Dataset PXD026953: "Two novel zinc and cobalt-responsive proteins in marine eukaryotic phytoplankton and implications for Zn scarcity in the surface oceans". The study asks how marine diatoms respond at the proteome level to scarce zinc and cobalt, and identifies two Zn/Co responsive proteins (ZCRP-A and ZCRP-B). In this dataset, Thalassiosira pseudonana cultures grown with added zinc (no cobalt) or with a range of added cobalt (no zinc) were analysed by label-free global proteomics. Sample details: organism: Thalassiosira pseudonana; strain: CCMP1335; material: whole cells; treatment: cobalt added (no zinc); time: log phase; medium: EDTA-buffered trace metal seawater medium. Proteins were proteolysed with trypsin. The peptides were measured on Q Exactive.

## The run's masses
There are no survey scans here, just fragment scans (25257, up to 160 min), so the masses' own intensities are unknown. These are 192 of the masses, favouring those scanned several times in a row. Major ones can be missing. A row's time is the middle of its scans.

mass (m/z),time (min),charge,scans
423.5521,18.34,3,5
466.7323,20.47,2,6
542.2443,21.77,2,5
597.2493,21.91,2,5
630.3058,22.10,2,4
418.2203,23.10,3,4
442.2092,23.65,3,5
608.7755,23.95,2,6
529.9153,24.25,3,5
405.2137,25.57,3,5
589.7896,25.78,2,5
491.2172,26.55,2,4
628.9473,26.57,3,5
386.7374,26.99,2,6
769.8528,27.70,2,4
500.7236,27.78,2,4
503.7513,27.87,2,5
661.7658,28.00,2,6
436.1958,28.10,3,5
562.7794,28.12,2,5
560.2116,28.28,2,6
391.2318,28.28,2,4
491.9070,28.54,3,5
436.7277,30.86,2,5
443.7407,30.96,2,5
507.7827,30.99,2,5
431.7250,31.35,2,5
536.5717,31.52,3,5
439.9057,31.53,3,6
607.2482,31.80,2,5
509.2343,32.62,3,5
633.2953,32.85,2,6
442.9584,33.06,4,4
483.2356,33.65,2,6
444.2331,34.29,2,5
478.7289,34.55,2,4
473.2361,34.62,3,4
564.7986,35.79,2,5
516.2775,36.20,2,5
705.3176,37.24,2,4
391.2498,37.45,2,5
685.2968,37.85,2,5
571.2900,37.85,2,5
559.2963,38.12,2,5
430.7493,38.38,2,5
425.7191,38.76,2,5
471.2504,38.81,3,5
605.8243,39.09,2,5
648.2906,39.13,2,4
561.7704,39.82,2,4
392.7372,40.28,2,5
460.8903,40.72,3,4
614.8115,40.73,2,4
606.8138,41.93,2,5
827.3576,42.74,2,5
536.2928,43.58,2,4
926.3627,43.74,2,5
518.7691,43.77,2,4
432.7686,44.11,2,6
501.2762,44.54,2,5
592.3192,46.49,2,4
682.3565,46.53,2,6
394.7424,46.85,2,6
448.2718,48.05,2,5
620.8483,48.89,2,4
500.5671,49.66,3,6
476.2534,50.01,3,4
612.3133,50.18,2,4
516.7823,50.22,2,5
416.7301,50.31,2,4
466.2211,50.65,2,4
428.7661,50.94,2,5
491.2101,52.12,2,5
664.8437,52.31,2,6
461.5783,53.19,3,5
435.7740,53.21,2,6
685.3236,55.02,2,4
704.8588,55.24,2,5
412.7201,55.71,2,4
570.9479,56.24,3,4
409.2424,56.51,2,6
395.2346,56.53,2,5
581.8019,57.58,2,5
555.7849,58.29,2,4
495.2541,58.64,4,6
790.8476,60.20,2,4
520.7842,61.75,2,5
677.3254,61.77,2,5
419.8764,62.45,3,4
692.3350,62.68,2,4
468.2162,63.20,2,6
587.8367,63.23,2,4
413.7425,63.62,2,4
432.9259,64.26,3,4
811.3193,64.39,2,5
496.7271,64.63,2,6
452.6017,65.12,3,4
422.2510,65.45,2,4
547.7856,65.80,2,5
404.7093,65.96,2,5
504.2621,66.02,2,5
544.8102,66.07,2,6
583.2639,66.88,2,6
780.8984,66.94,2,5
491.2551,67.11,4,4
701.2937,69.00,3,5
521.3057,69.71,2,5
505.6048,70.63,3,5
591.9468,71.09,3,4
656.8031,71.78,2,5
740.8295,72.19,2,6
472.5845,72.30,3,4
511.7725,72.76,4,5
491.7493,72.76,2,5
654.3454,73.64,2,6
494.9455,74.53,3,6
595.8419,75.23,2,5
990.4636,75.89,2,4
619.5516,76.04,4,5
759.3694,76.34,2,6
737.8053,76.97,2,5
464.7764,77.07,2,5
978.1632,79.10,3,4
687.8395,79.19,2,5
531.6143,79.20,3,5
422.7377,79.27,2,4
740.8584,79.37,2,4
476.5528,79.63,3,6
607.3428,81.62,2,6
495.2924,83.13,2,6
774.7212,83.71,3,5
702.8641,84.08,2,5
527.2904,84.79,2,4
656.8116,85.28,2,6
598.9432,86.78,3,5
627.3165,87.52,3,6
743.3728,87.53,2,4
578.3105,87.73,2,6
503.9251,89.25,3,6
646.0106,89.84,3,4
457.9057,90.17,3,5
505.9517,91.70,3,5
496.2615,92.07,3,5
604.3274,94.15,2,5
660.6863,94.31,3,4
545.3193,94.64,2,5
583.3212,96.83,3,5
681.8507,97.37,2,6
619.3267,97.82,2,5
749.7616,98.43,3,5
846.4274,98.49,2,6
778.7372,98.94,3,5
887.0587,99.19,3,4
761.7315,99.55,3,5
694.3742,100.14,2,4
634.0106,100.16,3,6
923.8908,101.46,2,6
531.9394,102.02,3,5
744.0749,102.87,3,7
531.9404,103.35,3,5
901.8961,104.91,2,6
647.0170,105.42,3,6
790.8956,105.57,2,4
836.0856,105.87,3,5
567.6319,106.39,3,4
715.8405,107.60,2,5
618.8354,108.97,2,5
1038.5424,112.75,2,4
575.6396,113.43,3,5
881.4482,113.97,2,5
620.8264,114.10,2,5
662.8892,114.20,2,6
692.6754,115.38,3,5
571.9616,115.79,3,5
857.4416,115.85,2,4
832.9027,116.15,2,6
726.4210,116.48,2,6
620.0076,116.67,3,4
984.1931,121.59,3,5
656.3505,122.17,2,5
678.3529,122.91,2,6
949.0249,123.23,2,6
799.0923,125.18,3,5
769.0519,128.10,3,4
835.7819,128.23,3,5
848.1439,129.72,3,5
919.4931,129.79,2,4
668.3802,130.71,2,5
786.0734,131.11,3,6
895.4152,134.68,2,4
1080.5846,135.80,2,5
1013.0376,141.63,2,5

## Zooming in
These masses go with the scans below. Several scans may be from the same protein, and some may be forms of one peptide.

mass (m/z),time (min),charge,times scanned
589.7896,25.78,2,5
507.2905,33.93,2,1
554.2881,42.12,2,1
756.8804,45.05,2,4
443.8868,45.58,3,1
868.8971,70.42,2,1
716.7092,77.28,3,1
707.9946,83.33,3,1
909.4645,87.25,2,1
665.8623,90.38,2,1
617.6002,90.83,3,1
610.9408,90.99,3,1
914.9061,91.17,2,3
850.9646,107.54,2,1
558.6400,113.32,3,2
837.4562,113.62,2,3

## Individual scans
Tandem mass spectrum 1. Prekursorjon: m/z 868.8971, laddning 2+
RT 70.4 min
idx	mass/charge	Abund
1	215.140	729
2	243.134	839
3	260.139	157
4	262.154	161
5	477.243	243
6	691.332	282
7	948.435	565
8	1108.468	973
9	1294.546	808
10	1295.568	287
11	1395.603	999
Likeliest peptide: ELVTWC[Carbamidomethyl]QEDVTNSR
Confidence: 99%
From: Uncharacterized protein (THAPSDRAFT_6203, B8C5V5, Thalassiosira pseudonana)
Assignments: 215.140: a(2) | 243.134: b(2) | 262.154: y(2) | 477.243: y(4) | 691.332: y(6) | 948.435: y(8) | 1108.468: y(9) | 1294.546: y(10) | 1395.603: y(11)

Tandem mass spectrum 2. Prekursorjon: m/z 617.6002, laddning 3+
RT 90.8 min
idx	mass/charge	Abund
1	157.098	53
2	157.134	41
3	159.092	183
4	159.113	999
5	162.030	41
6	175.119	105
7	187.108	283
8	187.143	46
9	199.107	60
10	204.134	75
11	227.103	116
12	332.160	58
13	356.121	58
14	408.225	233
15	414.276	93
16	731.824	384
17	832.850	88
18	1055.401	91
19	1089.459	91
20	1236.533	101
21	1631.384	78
Likeliest peptide: SVSDPEFC[Carbamidomethyl]DGLVDGFGK + a sodium ion in place of a proton (+21.982 Da) (site open)
Confidence: 40%
From: Phosphate transport protein (PTP1, B8BVT0, Thalassiosira pseudonana), if the peptide is right
Assignments: 159.113: a(2) | 187.108: b(2) | 199.107: internal-PE-CO | 204.134: y(2) | 227.103: internal-PE | 408.225: y(4) | 731.824: y(13)++ | 832.850: y(15)++ | 1089.459: y(10) | 1236.533: y(11)

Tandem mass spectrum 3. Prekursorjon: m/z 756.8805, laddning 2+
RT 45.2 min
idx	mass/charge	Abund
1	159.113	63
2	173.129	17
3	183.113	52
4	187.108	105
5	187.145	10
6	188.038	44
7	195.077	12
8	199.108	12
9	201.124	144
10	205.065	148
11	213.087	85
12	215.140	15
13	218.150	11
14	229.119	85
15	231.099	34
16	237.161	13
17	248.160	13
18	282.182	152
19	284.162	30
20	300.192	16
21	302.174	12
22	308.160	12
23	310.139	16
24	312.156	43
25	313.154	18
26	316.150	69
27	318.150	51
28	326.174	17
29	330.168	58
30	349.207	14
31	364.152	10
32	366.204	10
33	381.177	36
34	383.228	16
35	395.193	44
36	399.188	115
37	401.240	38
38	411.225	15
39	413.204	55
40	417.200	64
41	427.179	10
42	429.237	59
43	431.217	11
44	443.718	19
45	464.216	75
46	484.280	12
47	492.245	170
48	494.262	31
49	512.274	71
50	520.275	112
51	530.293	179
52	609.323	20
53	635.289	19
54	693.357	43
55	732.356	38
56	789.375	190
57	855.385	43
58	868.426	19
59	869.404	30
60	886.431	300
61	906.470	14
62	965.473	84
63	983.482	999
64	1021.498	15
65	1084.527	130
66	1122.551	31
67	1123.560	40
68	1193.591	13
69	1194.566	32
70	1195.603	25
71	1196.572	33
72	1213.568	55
Likeliest peptide: ISVETPPGPDGNTTK
Confidence: 99%
From: rRNA 2'-O-methyltransferase fibrillarin (THAPSDRAFT_9442, B8CBC2, Thalassiosira pseudonana)
Assignments: 159.113: internal-SV-CO | 173.129: a(2) | 183.113: b(2)-H2O | 187.108: internal-SV | 199.108: internal-TP | 201.124: b(2) | 213.087: internal-PD | 229.119: internal-VE | 231.099: internal-ET | 248.160: y(2) | 282.182: b(3)-H2O | 300.192: b(3) | 312.156: internal-VET-H2O | 316.150: internal-SVE | 330.168: internal-VET | 349.207: y(3) | 395.193: y(8)++ | 401.240: a(4) | 411.225: b(4)-H2O | 417.200: internal-SVET | 429.237: b(4) | 443.718: y(9)++ | 464.216: internal-PPGPD | 492.245: y(10)++ | 512.274: b(5)-H2O | 520.275: y(5) | 530.293: b(5) | 609.323: b(6)-H2O | 732.356: y(7) | 789.375: y(8) | 868.426: y(9)-H2O | 869.404: y(9)-NH3 | 886.431: y(9) | 965.473: y(10)-H2O | 983.482: y(10) | 1084.527: y(11) | 1213.568: y(12)
Likely also present: GM[Oxidation]IATDNVYPNTAK [z=2] - 205.065: b(2) | 218.150: y(2) | 318.150: b(3) | 693.357: y(6) | 906.470: y(8) | 1021.498: y(9) | 1122.551: y(10)

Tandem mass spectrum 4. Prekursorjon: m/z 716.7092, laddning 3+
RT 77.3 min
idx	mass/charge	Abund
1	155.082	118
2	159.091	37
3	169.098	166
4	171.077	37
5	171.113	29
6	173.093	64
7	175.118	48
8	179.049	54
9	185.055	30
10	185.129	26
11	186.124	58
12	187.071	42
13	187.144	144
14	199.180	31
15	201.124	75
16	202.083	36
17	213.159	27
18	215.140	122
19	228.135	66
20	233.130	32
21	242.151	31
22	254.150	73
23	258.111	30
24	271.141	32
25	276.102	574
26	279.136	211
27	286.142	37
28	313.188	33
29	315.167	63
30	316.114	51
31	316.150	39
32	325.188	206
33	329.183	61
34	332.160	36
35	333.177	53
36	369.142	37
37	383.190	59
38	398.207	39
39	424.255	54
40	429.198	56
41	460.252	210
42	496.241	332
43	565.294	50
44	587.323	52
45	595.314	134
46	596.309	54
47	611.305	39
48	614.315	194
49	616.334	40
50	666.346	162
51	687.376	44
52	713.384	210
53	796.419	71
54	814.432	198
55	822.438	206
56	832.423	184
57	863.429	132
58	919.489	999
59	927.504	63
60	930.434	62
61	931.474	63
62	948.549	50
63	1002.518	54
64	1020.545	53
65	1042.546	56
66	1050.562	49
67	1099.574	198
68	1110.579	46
Likeliest peptide: GKEDALVTLNSTPGVAVYGEK
Confidence: 99%
From: rRNA 2'-O-methyltransferase fibrillarin (THAPSDRAFT_9442, B8CBC2, Thalassiosira pseudonana)
Assignments: 155.082: internal-PG | 169.098: b(2)-NH3 | 171.113: internal-VA | 185.129: internal-AL | 186.124: b(2) | 187.071: internal-DA | 187.144: internal-TL-CO | 201.124: internal-VT | 202.083: internal-NS | 213.159: internal-LV | 215.140: internal-TL | 228.135: internal-LN | 254.150: internal-PGV | 286.142: internal-STP | 315.167: b(3) | 316.114: internal-EDA | 316.150: y(3)-NH3 | 325.188: internal-PGVA | 329.183: internal-TLN | 333.177: y(3) | 424.255: internal-PGVAV | 429.198: internal-EDAL | 460.252: y(9)++ | 496.241: y(4) | 587.323: internal-PGVAVY | 595.314: y(5) | 596.309: b(6)-H2O | 611.305: y(12)++ | 614.315: b(6) | 666.346: y(6) | 713.384: b(7) | 796.419: b(8)-H2O | 814.432: b(8) | 822.438: y(8) | 919.489: y(9) | 1002.518: y(10)-H2O | 1020.545: y(10) | 1110.579: b(11)-H2O

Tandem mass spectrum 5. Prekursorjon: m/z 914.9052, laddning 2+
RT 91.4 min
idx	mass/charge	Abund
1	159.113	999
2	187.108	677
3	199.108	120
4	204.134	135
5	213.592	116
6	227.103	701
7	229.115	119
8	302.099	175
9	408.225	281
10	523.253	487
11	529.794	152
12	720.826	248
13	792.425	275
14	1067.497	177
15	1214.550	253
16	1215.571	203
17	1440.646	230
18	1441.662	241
Likeliest peptide: SVSDPEFC[Carbamidomethyl]DGLVDGFGK
Confidence: 99%
From: Phosphate transport protein (PTP1, B8BVT0, Thalassiosira pseudonana)
Assignments: 159.113: a(2) | 187.108: b(2) | 199.108: internal-PE-CO | 204.134: y(2) | 227.103: internal-PE | 408.225: y(4) | 523.253: y(5) | 720.826: y(13)++ | 792.425: y(8) | 1214.550: y(11) | 1440.646: y(13)

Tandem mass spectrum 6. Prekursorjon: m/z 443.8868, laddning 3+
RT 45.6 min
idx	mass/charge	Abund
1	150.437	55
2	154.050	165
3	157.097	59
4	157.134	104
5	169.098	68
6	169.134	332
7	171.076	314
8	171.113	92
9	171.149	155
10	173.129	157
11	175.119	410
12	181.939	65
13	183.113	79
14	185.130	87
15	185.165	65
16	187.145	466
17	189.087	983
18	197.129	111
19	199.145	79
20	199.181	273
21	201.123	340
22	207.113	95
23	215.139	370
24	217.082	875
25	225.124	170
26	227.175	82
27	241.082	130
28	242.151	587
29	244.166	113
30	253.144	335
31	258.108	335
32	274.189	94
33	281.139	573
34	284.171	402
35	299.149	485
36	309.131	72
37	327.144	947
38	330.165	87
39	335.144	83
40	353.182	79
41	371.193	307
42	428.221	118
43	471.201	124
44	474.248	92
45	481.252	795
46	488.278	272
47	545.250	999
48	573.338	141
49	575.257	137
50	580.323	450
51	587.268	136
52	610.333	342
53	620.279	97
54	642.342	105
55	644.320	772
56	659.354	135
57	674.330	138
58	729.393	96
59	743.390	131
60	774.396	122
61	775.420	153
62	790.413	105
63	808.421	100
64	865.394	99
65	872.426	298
Likeliest peptide: SELQEVVGGM[Oxidation]HK
Confidence: 99%
From: RS24, ribosomal protein 24 40S small ribosomal subunit (RS24, B8C5V1, Thalassiosira pseudonana)
Assignments: 189.087: a(2) | 217.082: b(2) | 284.171: y(2) | 330.165: b(3) | 353.182: internal-ELQ-H2O | 371.193: internal-ELQ | 471.201: y(4)-NH3 | 481.252: y(5)-CH4SO | 545.250: y(5) | 580.323: y(6)-CH4SO | 587.268: b(5) | 644.320: y(6) | 743.390: y(7) | 872.426: y(8)

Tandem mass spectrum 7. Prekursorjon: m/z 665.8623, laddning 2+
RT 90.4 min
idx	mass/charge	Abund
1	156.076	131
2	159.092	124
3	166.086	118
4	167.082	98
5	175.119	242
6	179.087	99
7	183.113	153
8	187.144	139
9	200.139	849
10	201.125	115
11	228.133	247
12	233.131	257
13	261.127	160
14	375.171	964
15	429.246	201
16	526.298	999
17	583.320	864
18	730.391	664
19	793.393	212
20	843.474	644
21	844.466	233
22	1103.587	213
Likeliest peptide: NIM[Oxidation]IIFGPPGAGK
Confidence: 99%
From: Adenylate kinase active site lid domain-containing protein (CDEB00056_LOCUS6159, A0A7S3Q051, Chaetoceros debilis)
Assignments: 200.139: a(2) | 228.133: b(2) | 233.131: internal-IM[Oxidation]-CO | 261.127: internal-IM[Oxidation] | 375.171: b(3) | 429.246: y(5) | 526.298: y(6) | 583.320: y(7) | 730.391: y(8) | 843.474: y(9) | 1103.587: y(11)

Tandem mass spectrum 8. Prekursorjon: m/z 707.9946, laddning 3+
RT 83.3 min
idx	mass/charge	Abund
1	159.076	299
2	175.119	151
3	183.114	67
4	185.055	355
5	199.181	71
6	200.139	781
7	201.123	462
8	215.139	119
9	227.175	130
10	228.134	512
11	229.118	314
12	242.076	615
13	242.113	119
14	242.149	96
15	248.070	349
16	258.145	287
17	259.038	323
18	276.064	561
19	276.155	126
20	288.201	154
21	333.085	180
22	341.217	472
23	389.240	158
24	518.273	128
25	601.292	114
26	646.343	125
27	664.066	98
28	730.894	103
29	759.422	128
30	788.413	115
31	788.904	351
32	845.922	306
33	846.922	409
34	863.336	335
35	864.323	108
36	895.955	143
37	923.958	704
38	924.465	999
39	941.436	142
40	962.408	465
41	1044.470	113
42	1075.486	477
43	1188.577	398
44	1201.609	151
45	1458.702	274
Likeliest peptide: DC[Carbamidomethyl]GVDDRPTFAELQEIEK
Confidence: 99%
From: Uncharacterized protein (THAPSDRAFT_6203, B8C5V5, Thalassiosira pseudonana)
Assignments: 248.070: a(2) | 258.145: y(2)-H2O | 276.064: b(2) | 276.155: y(2) | 333.085: b(3) | 389.240: y(3) | 518.273: y(4) | 646.343: y(5) | 730.894: y(12)++ | 759.422: y(6) | 788.413: y(13)++ | 845.922: y(14)++ | 923.958: y(16)++ | 924.465: y(16)++ 13C

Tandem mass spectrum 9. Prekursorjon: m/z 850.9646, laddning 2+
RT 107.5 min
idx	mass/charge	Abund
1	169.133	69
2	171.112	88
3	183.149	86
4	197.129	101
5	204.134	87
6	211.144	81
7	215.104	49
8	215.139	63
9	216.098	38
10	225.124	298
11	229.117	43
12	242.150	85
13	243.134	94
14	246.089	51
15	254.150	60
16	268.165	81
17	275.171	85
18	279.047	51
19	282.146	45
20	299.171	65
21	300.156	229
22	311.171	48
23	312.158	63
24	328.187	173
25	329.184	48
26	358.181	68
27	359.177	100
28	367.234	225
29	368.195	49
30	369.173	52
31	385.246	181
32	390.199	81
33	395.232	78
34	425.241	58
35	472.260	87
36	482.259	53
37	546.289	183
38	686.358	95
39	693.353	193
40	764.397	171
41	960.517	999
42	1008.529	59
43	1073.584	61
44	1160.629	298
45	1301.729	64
Likeliest peptide: ELGLQSLPVAFGVDGAK
Confidence: 99%
From: Chlorophyll synthase (THAPSDRAFT_4748, B8C067, Thalassiosira pseudonana)
Assignments: 169.133: internal-PV-CO | 171.112: internal-LG | 183.149: internal-LP-CO | 197.129: internal-PV | 211.144: internal-LP | 215.104: internal-VD | 215.139: a(2) | 216.098: internal-QS | 225.124: b(2)-H2O | 242.150: internal-LQ | 243.134: b(2) | 268.165: internal-PVA | 275.171: y(3) | 282.146: b(3)-H2O | 299.171: internal-GLQ | 300.156: b(3) | 311.171: internal-LQS-H2O | 329.184: internal-LQS | 390.199: y(4) | 395.232: b(4)-H2O | 546.289: y(6) | 693.353: y(7) | 764.397: y(8) | 960.517: y(10) | 1160.629: y(12)

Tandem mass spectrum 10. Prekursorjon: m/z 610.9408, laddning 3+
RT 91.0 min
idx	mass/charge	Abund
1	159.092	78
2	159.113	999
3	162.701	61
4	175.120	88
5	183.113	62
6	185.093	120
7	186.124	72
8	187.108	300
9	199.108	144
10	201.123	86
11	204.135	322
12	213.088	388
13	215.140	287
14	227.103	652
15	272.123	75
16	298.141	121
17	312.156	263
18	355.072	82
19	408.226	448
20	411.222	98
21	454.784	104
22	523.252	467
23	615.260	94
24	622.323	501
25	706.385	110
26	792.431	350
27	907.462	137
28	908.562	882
Likeliest peptide: SVSDPEFC[Carbamidomethyl]DGLVDGFGK with an M+2 precursor
Confidence: 99%
From: Phosphate transport protein (PTP1, B8BVT0, Thalassiosira pseudonana)
Assignments: 159.113: a(2) | 185.093: internal-DP-CO | 186.124: y(2)-H2O | 187.108: b(2) | 199.108: internal-PE-CO | 204.135: y(2) | 213.088: internal-DP | 227.103: internal-PE | 272.123: internal-VDG | 408.226: y(4) | 523.252: y(5) | 615.260: b(6) | 622.323: y(6) | 792.431: y(8) | 907.462: y(9)

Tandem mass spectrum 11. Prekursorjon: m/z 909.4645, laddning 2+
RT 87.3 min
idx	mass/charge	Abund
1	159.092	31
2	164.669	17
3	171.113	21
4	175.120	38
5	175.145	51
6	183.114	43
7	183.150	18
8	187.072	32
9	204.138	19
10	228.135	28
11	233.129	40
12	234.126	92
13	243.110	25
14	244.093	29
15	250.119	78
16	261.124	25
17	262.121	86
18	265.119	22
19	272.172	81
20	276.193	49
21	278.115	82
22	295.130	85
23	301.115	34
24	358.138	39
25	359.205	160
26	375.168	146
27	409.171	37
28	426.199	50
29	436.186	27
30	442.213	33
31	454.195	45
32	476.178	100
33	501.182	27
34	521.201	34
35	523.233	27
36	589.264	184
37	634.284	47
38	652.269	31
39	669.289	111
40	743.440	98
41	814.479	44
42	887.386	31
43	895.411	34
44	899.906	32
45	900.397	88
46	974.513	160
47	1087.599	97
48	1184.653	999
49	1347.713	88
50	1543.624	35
Likeliest peptide: IGGENYPLC[Carbamidomethyl]AGTLISPR
Confidence: 99%
From: Peptidase S1 domain-containing protein (THAPSDRAFT_24647, B8CBB3, Thalassiosira pseudonana)
Assignments: 171.113: b(2) | 175.120: y(1) | 187.072: internal-GE | 228.135: b(3) | 233.129: internal-YP-CO | 244.093: internal-EN | 250.119: internal-NY-CO | 261.124: internal-YP | 272.172: y(2) | 278.115: internal-NY | 301.115: internal-GEN | 358.138: internal-GGEN | 359.205: y(3) | 375.168: internal-NYP | 442.213: internal-PLC[Carbamidomethyl]A | 454.195: b(5)-NH3 | 634.284: b(6) | 743.440: y(7) | 814.479: y(8) | 974.513: y(9) | 1087.599: y(10) | 1184.653: y(11) | 1347.713: y(12)

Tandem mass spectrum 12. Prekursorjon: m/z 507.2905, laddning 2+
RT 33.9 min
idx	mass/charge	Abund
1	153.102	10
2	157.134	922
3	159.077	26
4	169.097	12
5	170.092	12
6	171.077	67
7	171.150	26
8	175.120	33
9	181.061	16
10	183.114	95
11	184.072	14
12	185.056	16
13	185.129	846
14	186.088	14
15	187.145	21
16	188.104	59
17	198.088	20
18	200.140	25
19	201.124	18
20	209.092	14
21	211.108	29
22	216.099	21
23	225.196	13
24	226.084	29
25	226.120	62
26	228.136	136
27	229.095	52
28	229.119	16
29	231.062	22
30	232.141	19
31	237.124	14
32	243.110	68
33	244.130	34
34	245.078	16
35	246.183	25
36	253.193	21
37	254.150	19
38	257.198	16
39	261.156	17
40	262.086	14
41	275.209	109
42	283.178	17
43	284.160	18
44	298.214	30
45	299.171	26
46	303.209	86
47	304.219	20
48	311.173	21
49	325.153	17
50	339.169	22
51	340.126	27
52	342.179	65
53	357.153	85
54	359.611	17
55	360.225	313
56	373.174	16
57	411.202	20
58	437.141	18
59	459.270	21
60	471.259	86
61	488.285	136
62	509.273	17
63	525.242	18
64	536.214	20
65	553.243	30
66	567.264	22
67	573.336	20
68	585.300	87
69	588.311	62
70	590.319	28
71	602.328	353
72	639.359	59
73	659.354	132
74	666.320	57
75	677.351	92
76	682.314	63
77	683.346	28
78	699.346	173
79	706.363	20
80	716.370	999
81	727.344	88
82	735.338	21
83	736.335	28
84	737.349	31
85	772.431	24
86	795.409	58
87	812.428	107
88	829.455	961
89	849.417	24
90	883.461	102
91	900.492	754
Likeliest peptide: IALNNQGGVK
Confidence: 99%
From: Succinate dehydrogenase [ubiquinone] cytochrome b small subunit (THAPSDRAFT_22842, B8C3G4, Thalassiosira pseudonana)
Assignments: 157.134: a(2) | 185.129: b(2) | 186.088: internal-QG | 200.140: internal-LN-CO | 228.136: internal-LN | 229.095: internal-NN | 243.110: internal-NQ | 246.183: y(2) | 298.214: b(3) | 299.171: internal-ALN | 342.179: internal-LNN | 357.153: internal-NNQ | 360.225: y(4) | 471.259: y(5)-NH3 | 488.285: y(5) | 509.273: b(5)-NH3 | 585.300: y(6)-NH3 | 602.328: y(6) | 699.346: y(7)-NH3 | 716.370: y(7) | 812.428: y(8)-NH3 | 829.455: y(8) | 883.461: y(9)-NH3 | 900.492: y(9)

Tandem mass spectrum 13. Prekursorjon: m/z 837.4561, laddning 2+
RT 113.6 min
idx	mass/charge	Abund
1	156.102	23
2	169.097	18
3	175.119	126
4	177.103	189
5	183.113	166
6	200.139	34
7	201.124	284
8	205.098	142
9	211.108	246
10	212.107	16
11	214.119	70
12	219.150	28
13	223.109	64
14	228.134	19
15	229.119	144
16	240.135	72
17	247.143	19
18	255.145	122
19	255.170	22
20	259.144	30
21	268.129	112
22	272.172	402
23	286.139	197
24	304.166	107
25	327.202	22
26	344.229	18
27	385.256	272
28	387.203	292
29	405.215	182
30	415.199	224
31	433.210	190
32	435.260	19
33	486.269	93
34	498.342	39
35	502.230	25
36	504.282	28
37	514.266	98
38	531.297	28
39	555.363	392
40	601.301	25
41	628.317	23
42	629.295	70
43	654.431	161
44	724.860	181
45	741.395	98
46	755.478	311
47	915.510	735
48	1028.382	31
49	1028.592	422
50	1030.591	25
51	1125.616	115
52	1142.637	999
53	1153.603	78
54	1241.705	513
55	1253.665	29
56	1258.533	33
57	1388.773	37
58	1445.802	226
Likeliest peptide: EVGFVNLC[Carbamidomethyl]TVGLLPR
Confidence: 90%
Alternative assignments: EVGFVNLC[Carbamidomethyl]TVGLIPR (confidence 5%)
From: Phosphate transport protein (PTP1, B8BVT0, Thalassiosira pseudonana)
Assignments under the best match: 175.119: y(1) | 177.103: internal-GF-CO | 200.139: internal-NL-CO | 201.124: a(2) | 205.098: internal-GF | 211.108: b(2)-H2O | 214.119: internal-VN | 219.150: internal-FV-CO | 228.134: internal-NL | 229.119: b(2) | 247.143: internal-FV | 255.145: y(2)-NH3 | 268.129: b(3)-H2O | 272.172: y(2) | 286.139: b(3) | 304.166: internal-VGF | 327.202: internal-VNL | 385.256: y(3) | 405.215: a(4) | 415.199: b(4)-H2O | 433.210: b(4) | 498.342: y(4) | 514.266: b(5)-H2O | 555.363: y(5) | 629.295: b(6)-NH3 | 654.431: y(6) | 741.395: b(7)-H2O | 755.478: y(7) | 915.510: y(8) | 1028.592: y(9) | 1125.616: y(10)-NH3 | 1142.637: y(10) | 1241.705: y(11) | 1388.773: y(12) | 1445.802: y(13)

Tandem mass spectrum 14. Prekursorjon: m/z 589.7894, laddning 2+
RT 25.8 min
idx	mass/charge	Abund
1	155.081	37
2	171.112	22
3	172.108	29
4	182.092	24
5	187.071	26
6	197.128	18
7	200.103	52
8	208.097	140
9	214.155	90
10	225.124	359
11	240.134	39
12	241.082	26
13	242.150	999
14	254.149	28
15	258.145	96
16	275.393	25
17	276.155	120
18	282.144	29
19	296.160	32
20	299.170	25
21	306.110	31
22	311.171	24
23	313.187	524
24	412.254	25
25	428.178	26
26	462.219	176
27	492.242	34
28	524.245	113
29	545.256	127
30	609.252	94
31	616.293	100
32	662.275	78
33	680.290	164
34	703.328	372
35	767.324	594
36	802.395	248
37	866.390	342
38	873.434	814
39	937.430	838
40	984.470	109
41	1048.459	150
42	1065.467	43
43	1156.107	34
Likeliest peptide: IQAVSAM[Oxidation]GEEK
Confidence: 99%
From: Phosphate transport protein (PTP1, B8BVT0, Thalassiosira pseudonana)
Assignments: 171.112: internal-AV | 172.108: internal-QA-CO | 187.071: internal-GE | 200.103: internal-QA | 214.155: a(2) | 225.124: b(2)-NH3 | 242.150: b(2) | 258.145: y(2)-H2O | 276.155: y(2) | 296.160: b(3)-NH3 | 299.170: internal-QAV | 306.110: internal-SAM[Oxidation] | 313.187: b(3) | 412.254: b(4) | 462.219: y(4) | 524.245: y(10)-H2O++ | 545.256: y(5)-CH4SO | 609.252: y(5) | 616.293: y(6)-CH4SO | 662.275: y(6)-H2O | 680.290: y(6) | 703.328: y(7)-CH4SO | 767.324: y(7) | 802.395: y(8)-CH4SO | 866.390: y(8) | 873.434: y(9)-CH4SO | 937.430: y(9) | 1048.459: y(10)-NH3

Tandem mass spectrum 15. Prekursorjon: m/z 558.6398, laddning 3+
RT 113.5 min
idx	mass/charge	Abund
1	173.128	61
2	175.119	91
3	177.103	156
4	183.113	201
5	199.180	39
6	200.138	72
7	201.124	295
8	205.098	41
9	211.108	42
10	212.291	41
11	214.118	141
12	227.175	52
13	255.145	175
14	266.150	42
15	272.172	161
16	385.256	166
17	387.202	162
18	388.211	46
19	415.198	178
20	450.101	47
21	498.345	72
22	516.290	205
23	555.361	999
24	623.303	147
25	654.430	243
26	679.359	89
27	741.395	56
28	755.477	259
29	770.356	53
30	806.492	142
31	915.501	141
Same neutral mass as scan 13, at another charge and at about the same time. Shared peaks include scan 13's y(1), y(2), y(3), y(4), y(5), y(6), y(7) and y(8).
Likeliest peptide: EVGFVNLC[Carbamidomethyl]TVGLLPR
Confidence: 90%
Alternative assignments: EVGFVNLC[Carbamidomethyl]TVGLIPR (confidence 5%)
From: Phosphate transport protein (PTP1, B8BVT0, Thalassiosira pseudonana)
Assignments under the best match: 175.119: y(1) | 177.103: internal-GF-CO | 199.180: internal-LL-CO | 201.124: a(2) | 205.098: internal-GF | 211.108: b(2)-H2O | 214.118: internal-VN | 227.175: internal-LL | 255.145: y(2)-NH3 | 272.172: y(2) | 385.256: y(3) | 415.198: b(4)-H2O | 498.345: y(4) | 555.361: y(5) | 654.430: y(6) | 741.395: b(7)-H2O | 755.477: y(7) | 915.501: y(8)

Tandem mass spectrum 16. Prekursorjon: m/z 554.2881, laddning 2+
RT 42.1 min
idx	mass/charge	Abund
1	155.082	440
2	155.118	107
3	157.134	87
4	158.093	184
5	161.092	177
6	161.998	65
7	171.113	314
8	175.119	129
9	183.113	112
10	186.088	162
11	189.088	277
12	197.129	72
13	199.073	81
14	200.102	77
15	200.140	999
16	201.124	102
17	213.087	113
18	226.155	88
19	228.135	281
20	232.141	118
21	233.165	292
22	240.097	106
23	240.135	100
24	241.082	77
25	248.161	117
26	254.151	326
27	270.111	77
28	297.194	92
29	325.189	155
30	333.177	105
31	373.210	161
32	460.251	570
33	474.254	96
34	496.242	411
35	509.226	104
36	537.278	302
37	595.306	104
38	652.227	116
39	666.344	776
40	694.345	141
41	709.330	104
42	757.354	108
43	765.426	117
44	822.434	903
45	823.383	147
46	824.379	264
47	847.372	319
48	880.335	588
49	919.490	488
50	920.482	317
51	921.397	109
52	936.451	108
Against scan 4, this peptide measures about 1040.54 Da lighter. The peaks in common include scan 4's y(3), y(4), y(5), y(6), y(8), y(9) and y(9)++.
Likeliest peptide: STPGVAVYGEK
Confidence: 99%
From: rRNA 2'-O-methyltransferase fibrillarin (THAPSDRAFT_9442, B8CBC2, Thalassiosira pseudonana)
Assignments: 161.092: a(2) | 189.088: b(2) | 228.135: internal-GVA | 254.151: internal-PGV | 325.189: internal-PGVA | 333.177: y(3) | 460.251: y(9)++ | 496.242: y(4) | 595.306: y(5) | 666.344: y(6) | 765.426: y(7) | 822.434: y(8) | 919.490: y(9)

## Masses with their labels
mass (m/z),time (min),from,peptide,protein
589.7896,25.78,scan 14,IQAVSAM[Oxidation]GEEK,PTP1
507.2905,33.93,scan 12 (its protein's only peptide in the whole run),IALNNQGGVK,Succinate dehydrogenase [ubiquinone] cytochrome b small subunit (B8C3G4) (rests on one peptide)
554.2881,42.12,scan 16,STPGVAVYGEK,rRNA 2'-O-methyltransferase fibrillarin (B8CBC2)
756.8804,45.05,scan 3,ISVETPPGPDGNTTK,rRNA 2'-O-methyltransferase fibrillarin (B8CBC2)
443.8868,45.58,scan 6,SELQEVVGGM[Oxidation]HK,RS24
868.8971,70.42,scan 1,ELVTWC[Carbamidomethyl]QEDVTNSR,Uncharacterized protein (B8C5V5)
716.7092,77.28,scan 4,GKEDALVTLNSTPGVAVYGEK,rRNA 2'-O-methyltransferase fibrillarin (B8CBC2)
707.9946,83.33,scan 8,DC[Carbamidomethyl]GVDDRPTFAELQEIEK,Uncharacterized protein (B8C5V5)
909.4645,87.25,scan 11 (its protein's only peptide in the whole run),IGGENYPLC[Carbamidomethyl]AGTLISPR,Peptidase S1 domain-containing protein (B8CBB3) (rests on one peptide)
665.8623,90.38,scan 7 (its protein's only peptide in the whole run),NIM[Oxidation]IIFGPPGAGK,Adenylate kinase active site lid domain-containing protein (A0A7S3Q051) (rests on one peptide)
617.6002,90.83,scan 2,SVSDPEFC[Carbamidomethyl]DGLVDGFGK + a sodium ion in place of a proton (+21.982 Da) (site open) (only a guess),"PTP1, if the peptide is right"
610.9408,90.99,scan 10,SVSDPEFC[Carbamidomethyl]DGLVDGFGK with an M+2 precursor,PTP1
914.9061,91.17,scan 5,SVSDPEFC[Carbamidomethyl]DGLVDGFGK,PTP1
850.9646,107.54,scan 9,ELGLQSLPVAFGVDGAK,Chlorophyll synthase (B8C067)
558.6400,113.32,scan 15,EVGFVNLC[Carbamidomethyl]TVGLLPR,PTP1
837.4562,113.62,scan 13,EVGFVNLC[Carbamidomethyl]TVGLLPR,PTP1

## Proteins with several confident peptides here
- Scans 1 and 8: 2 peptides of Uncharacterized protein (THAPSDRAFT_6203, B8C5V5, Thalassiosira pseudonana). These scans cover residues 22-39 and 222-235 of its 373 residues.
- Scans 3, 4 and 16: 3 peptides of rRNA 2'-O-methyltransferase fibrillarin (THAPSDRAFT_9442, B8CBC2, Thalassiosira pseudonana). These scans cover residues 76-96 and 98-112 of its 304 residues.
- Scans 5, 10, 13, 14 and 15: 3 peptides of Phosphate transport protein (PTP1, B8BVT0, Thalassiosira pseudonana). These scans cover residues 86-96, 130-146 and 251-265 of its 301 residues. Scan 2 may belong here too.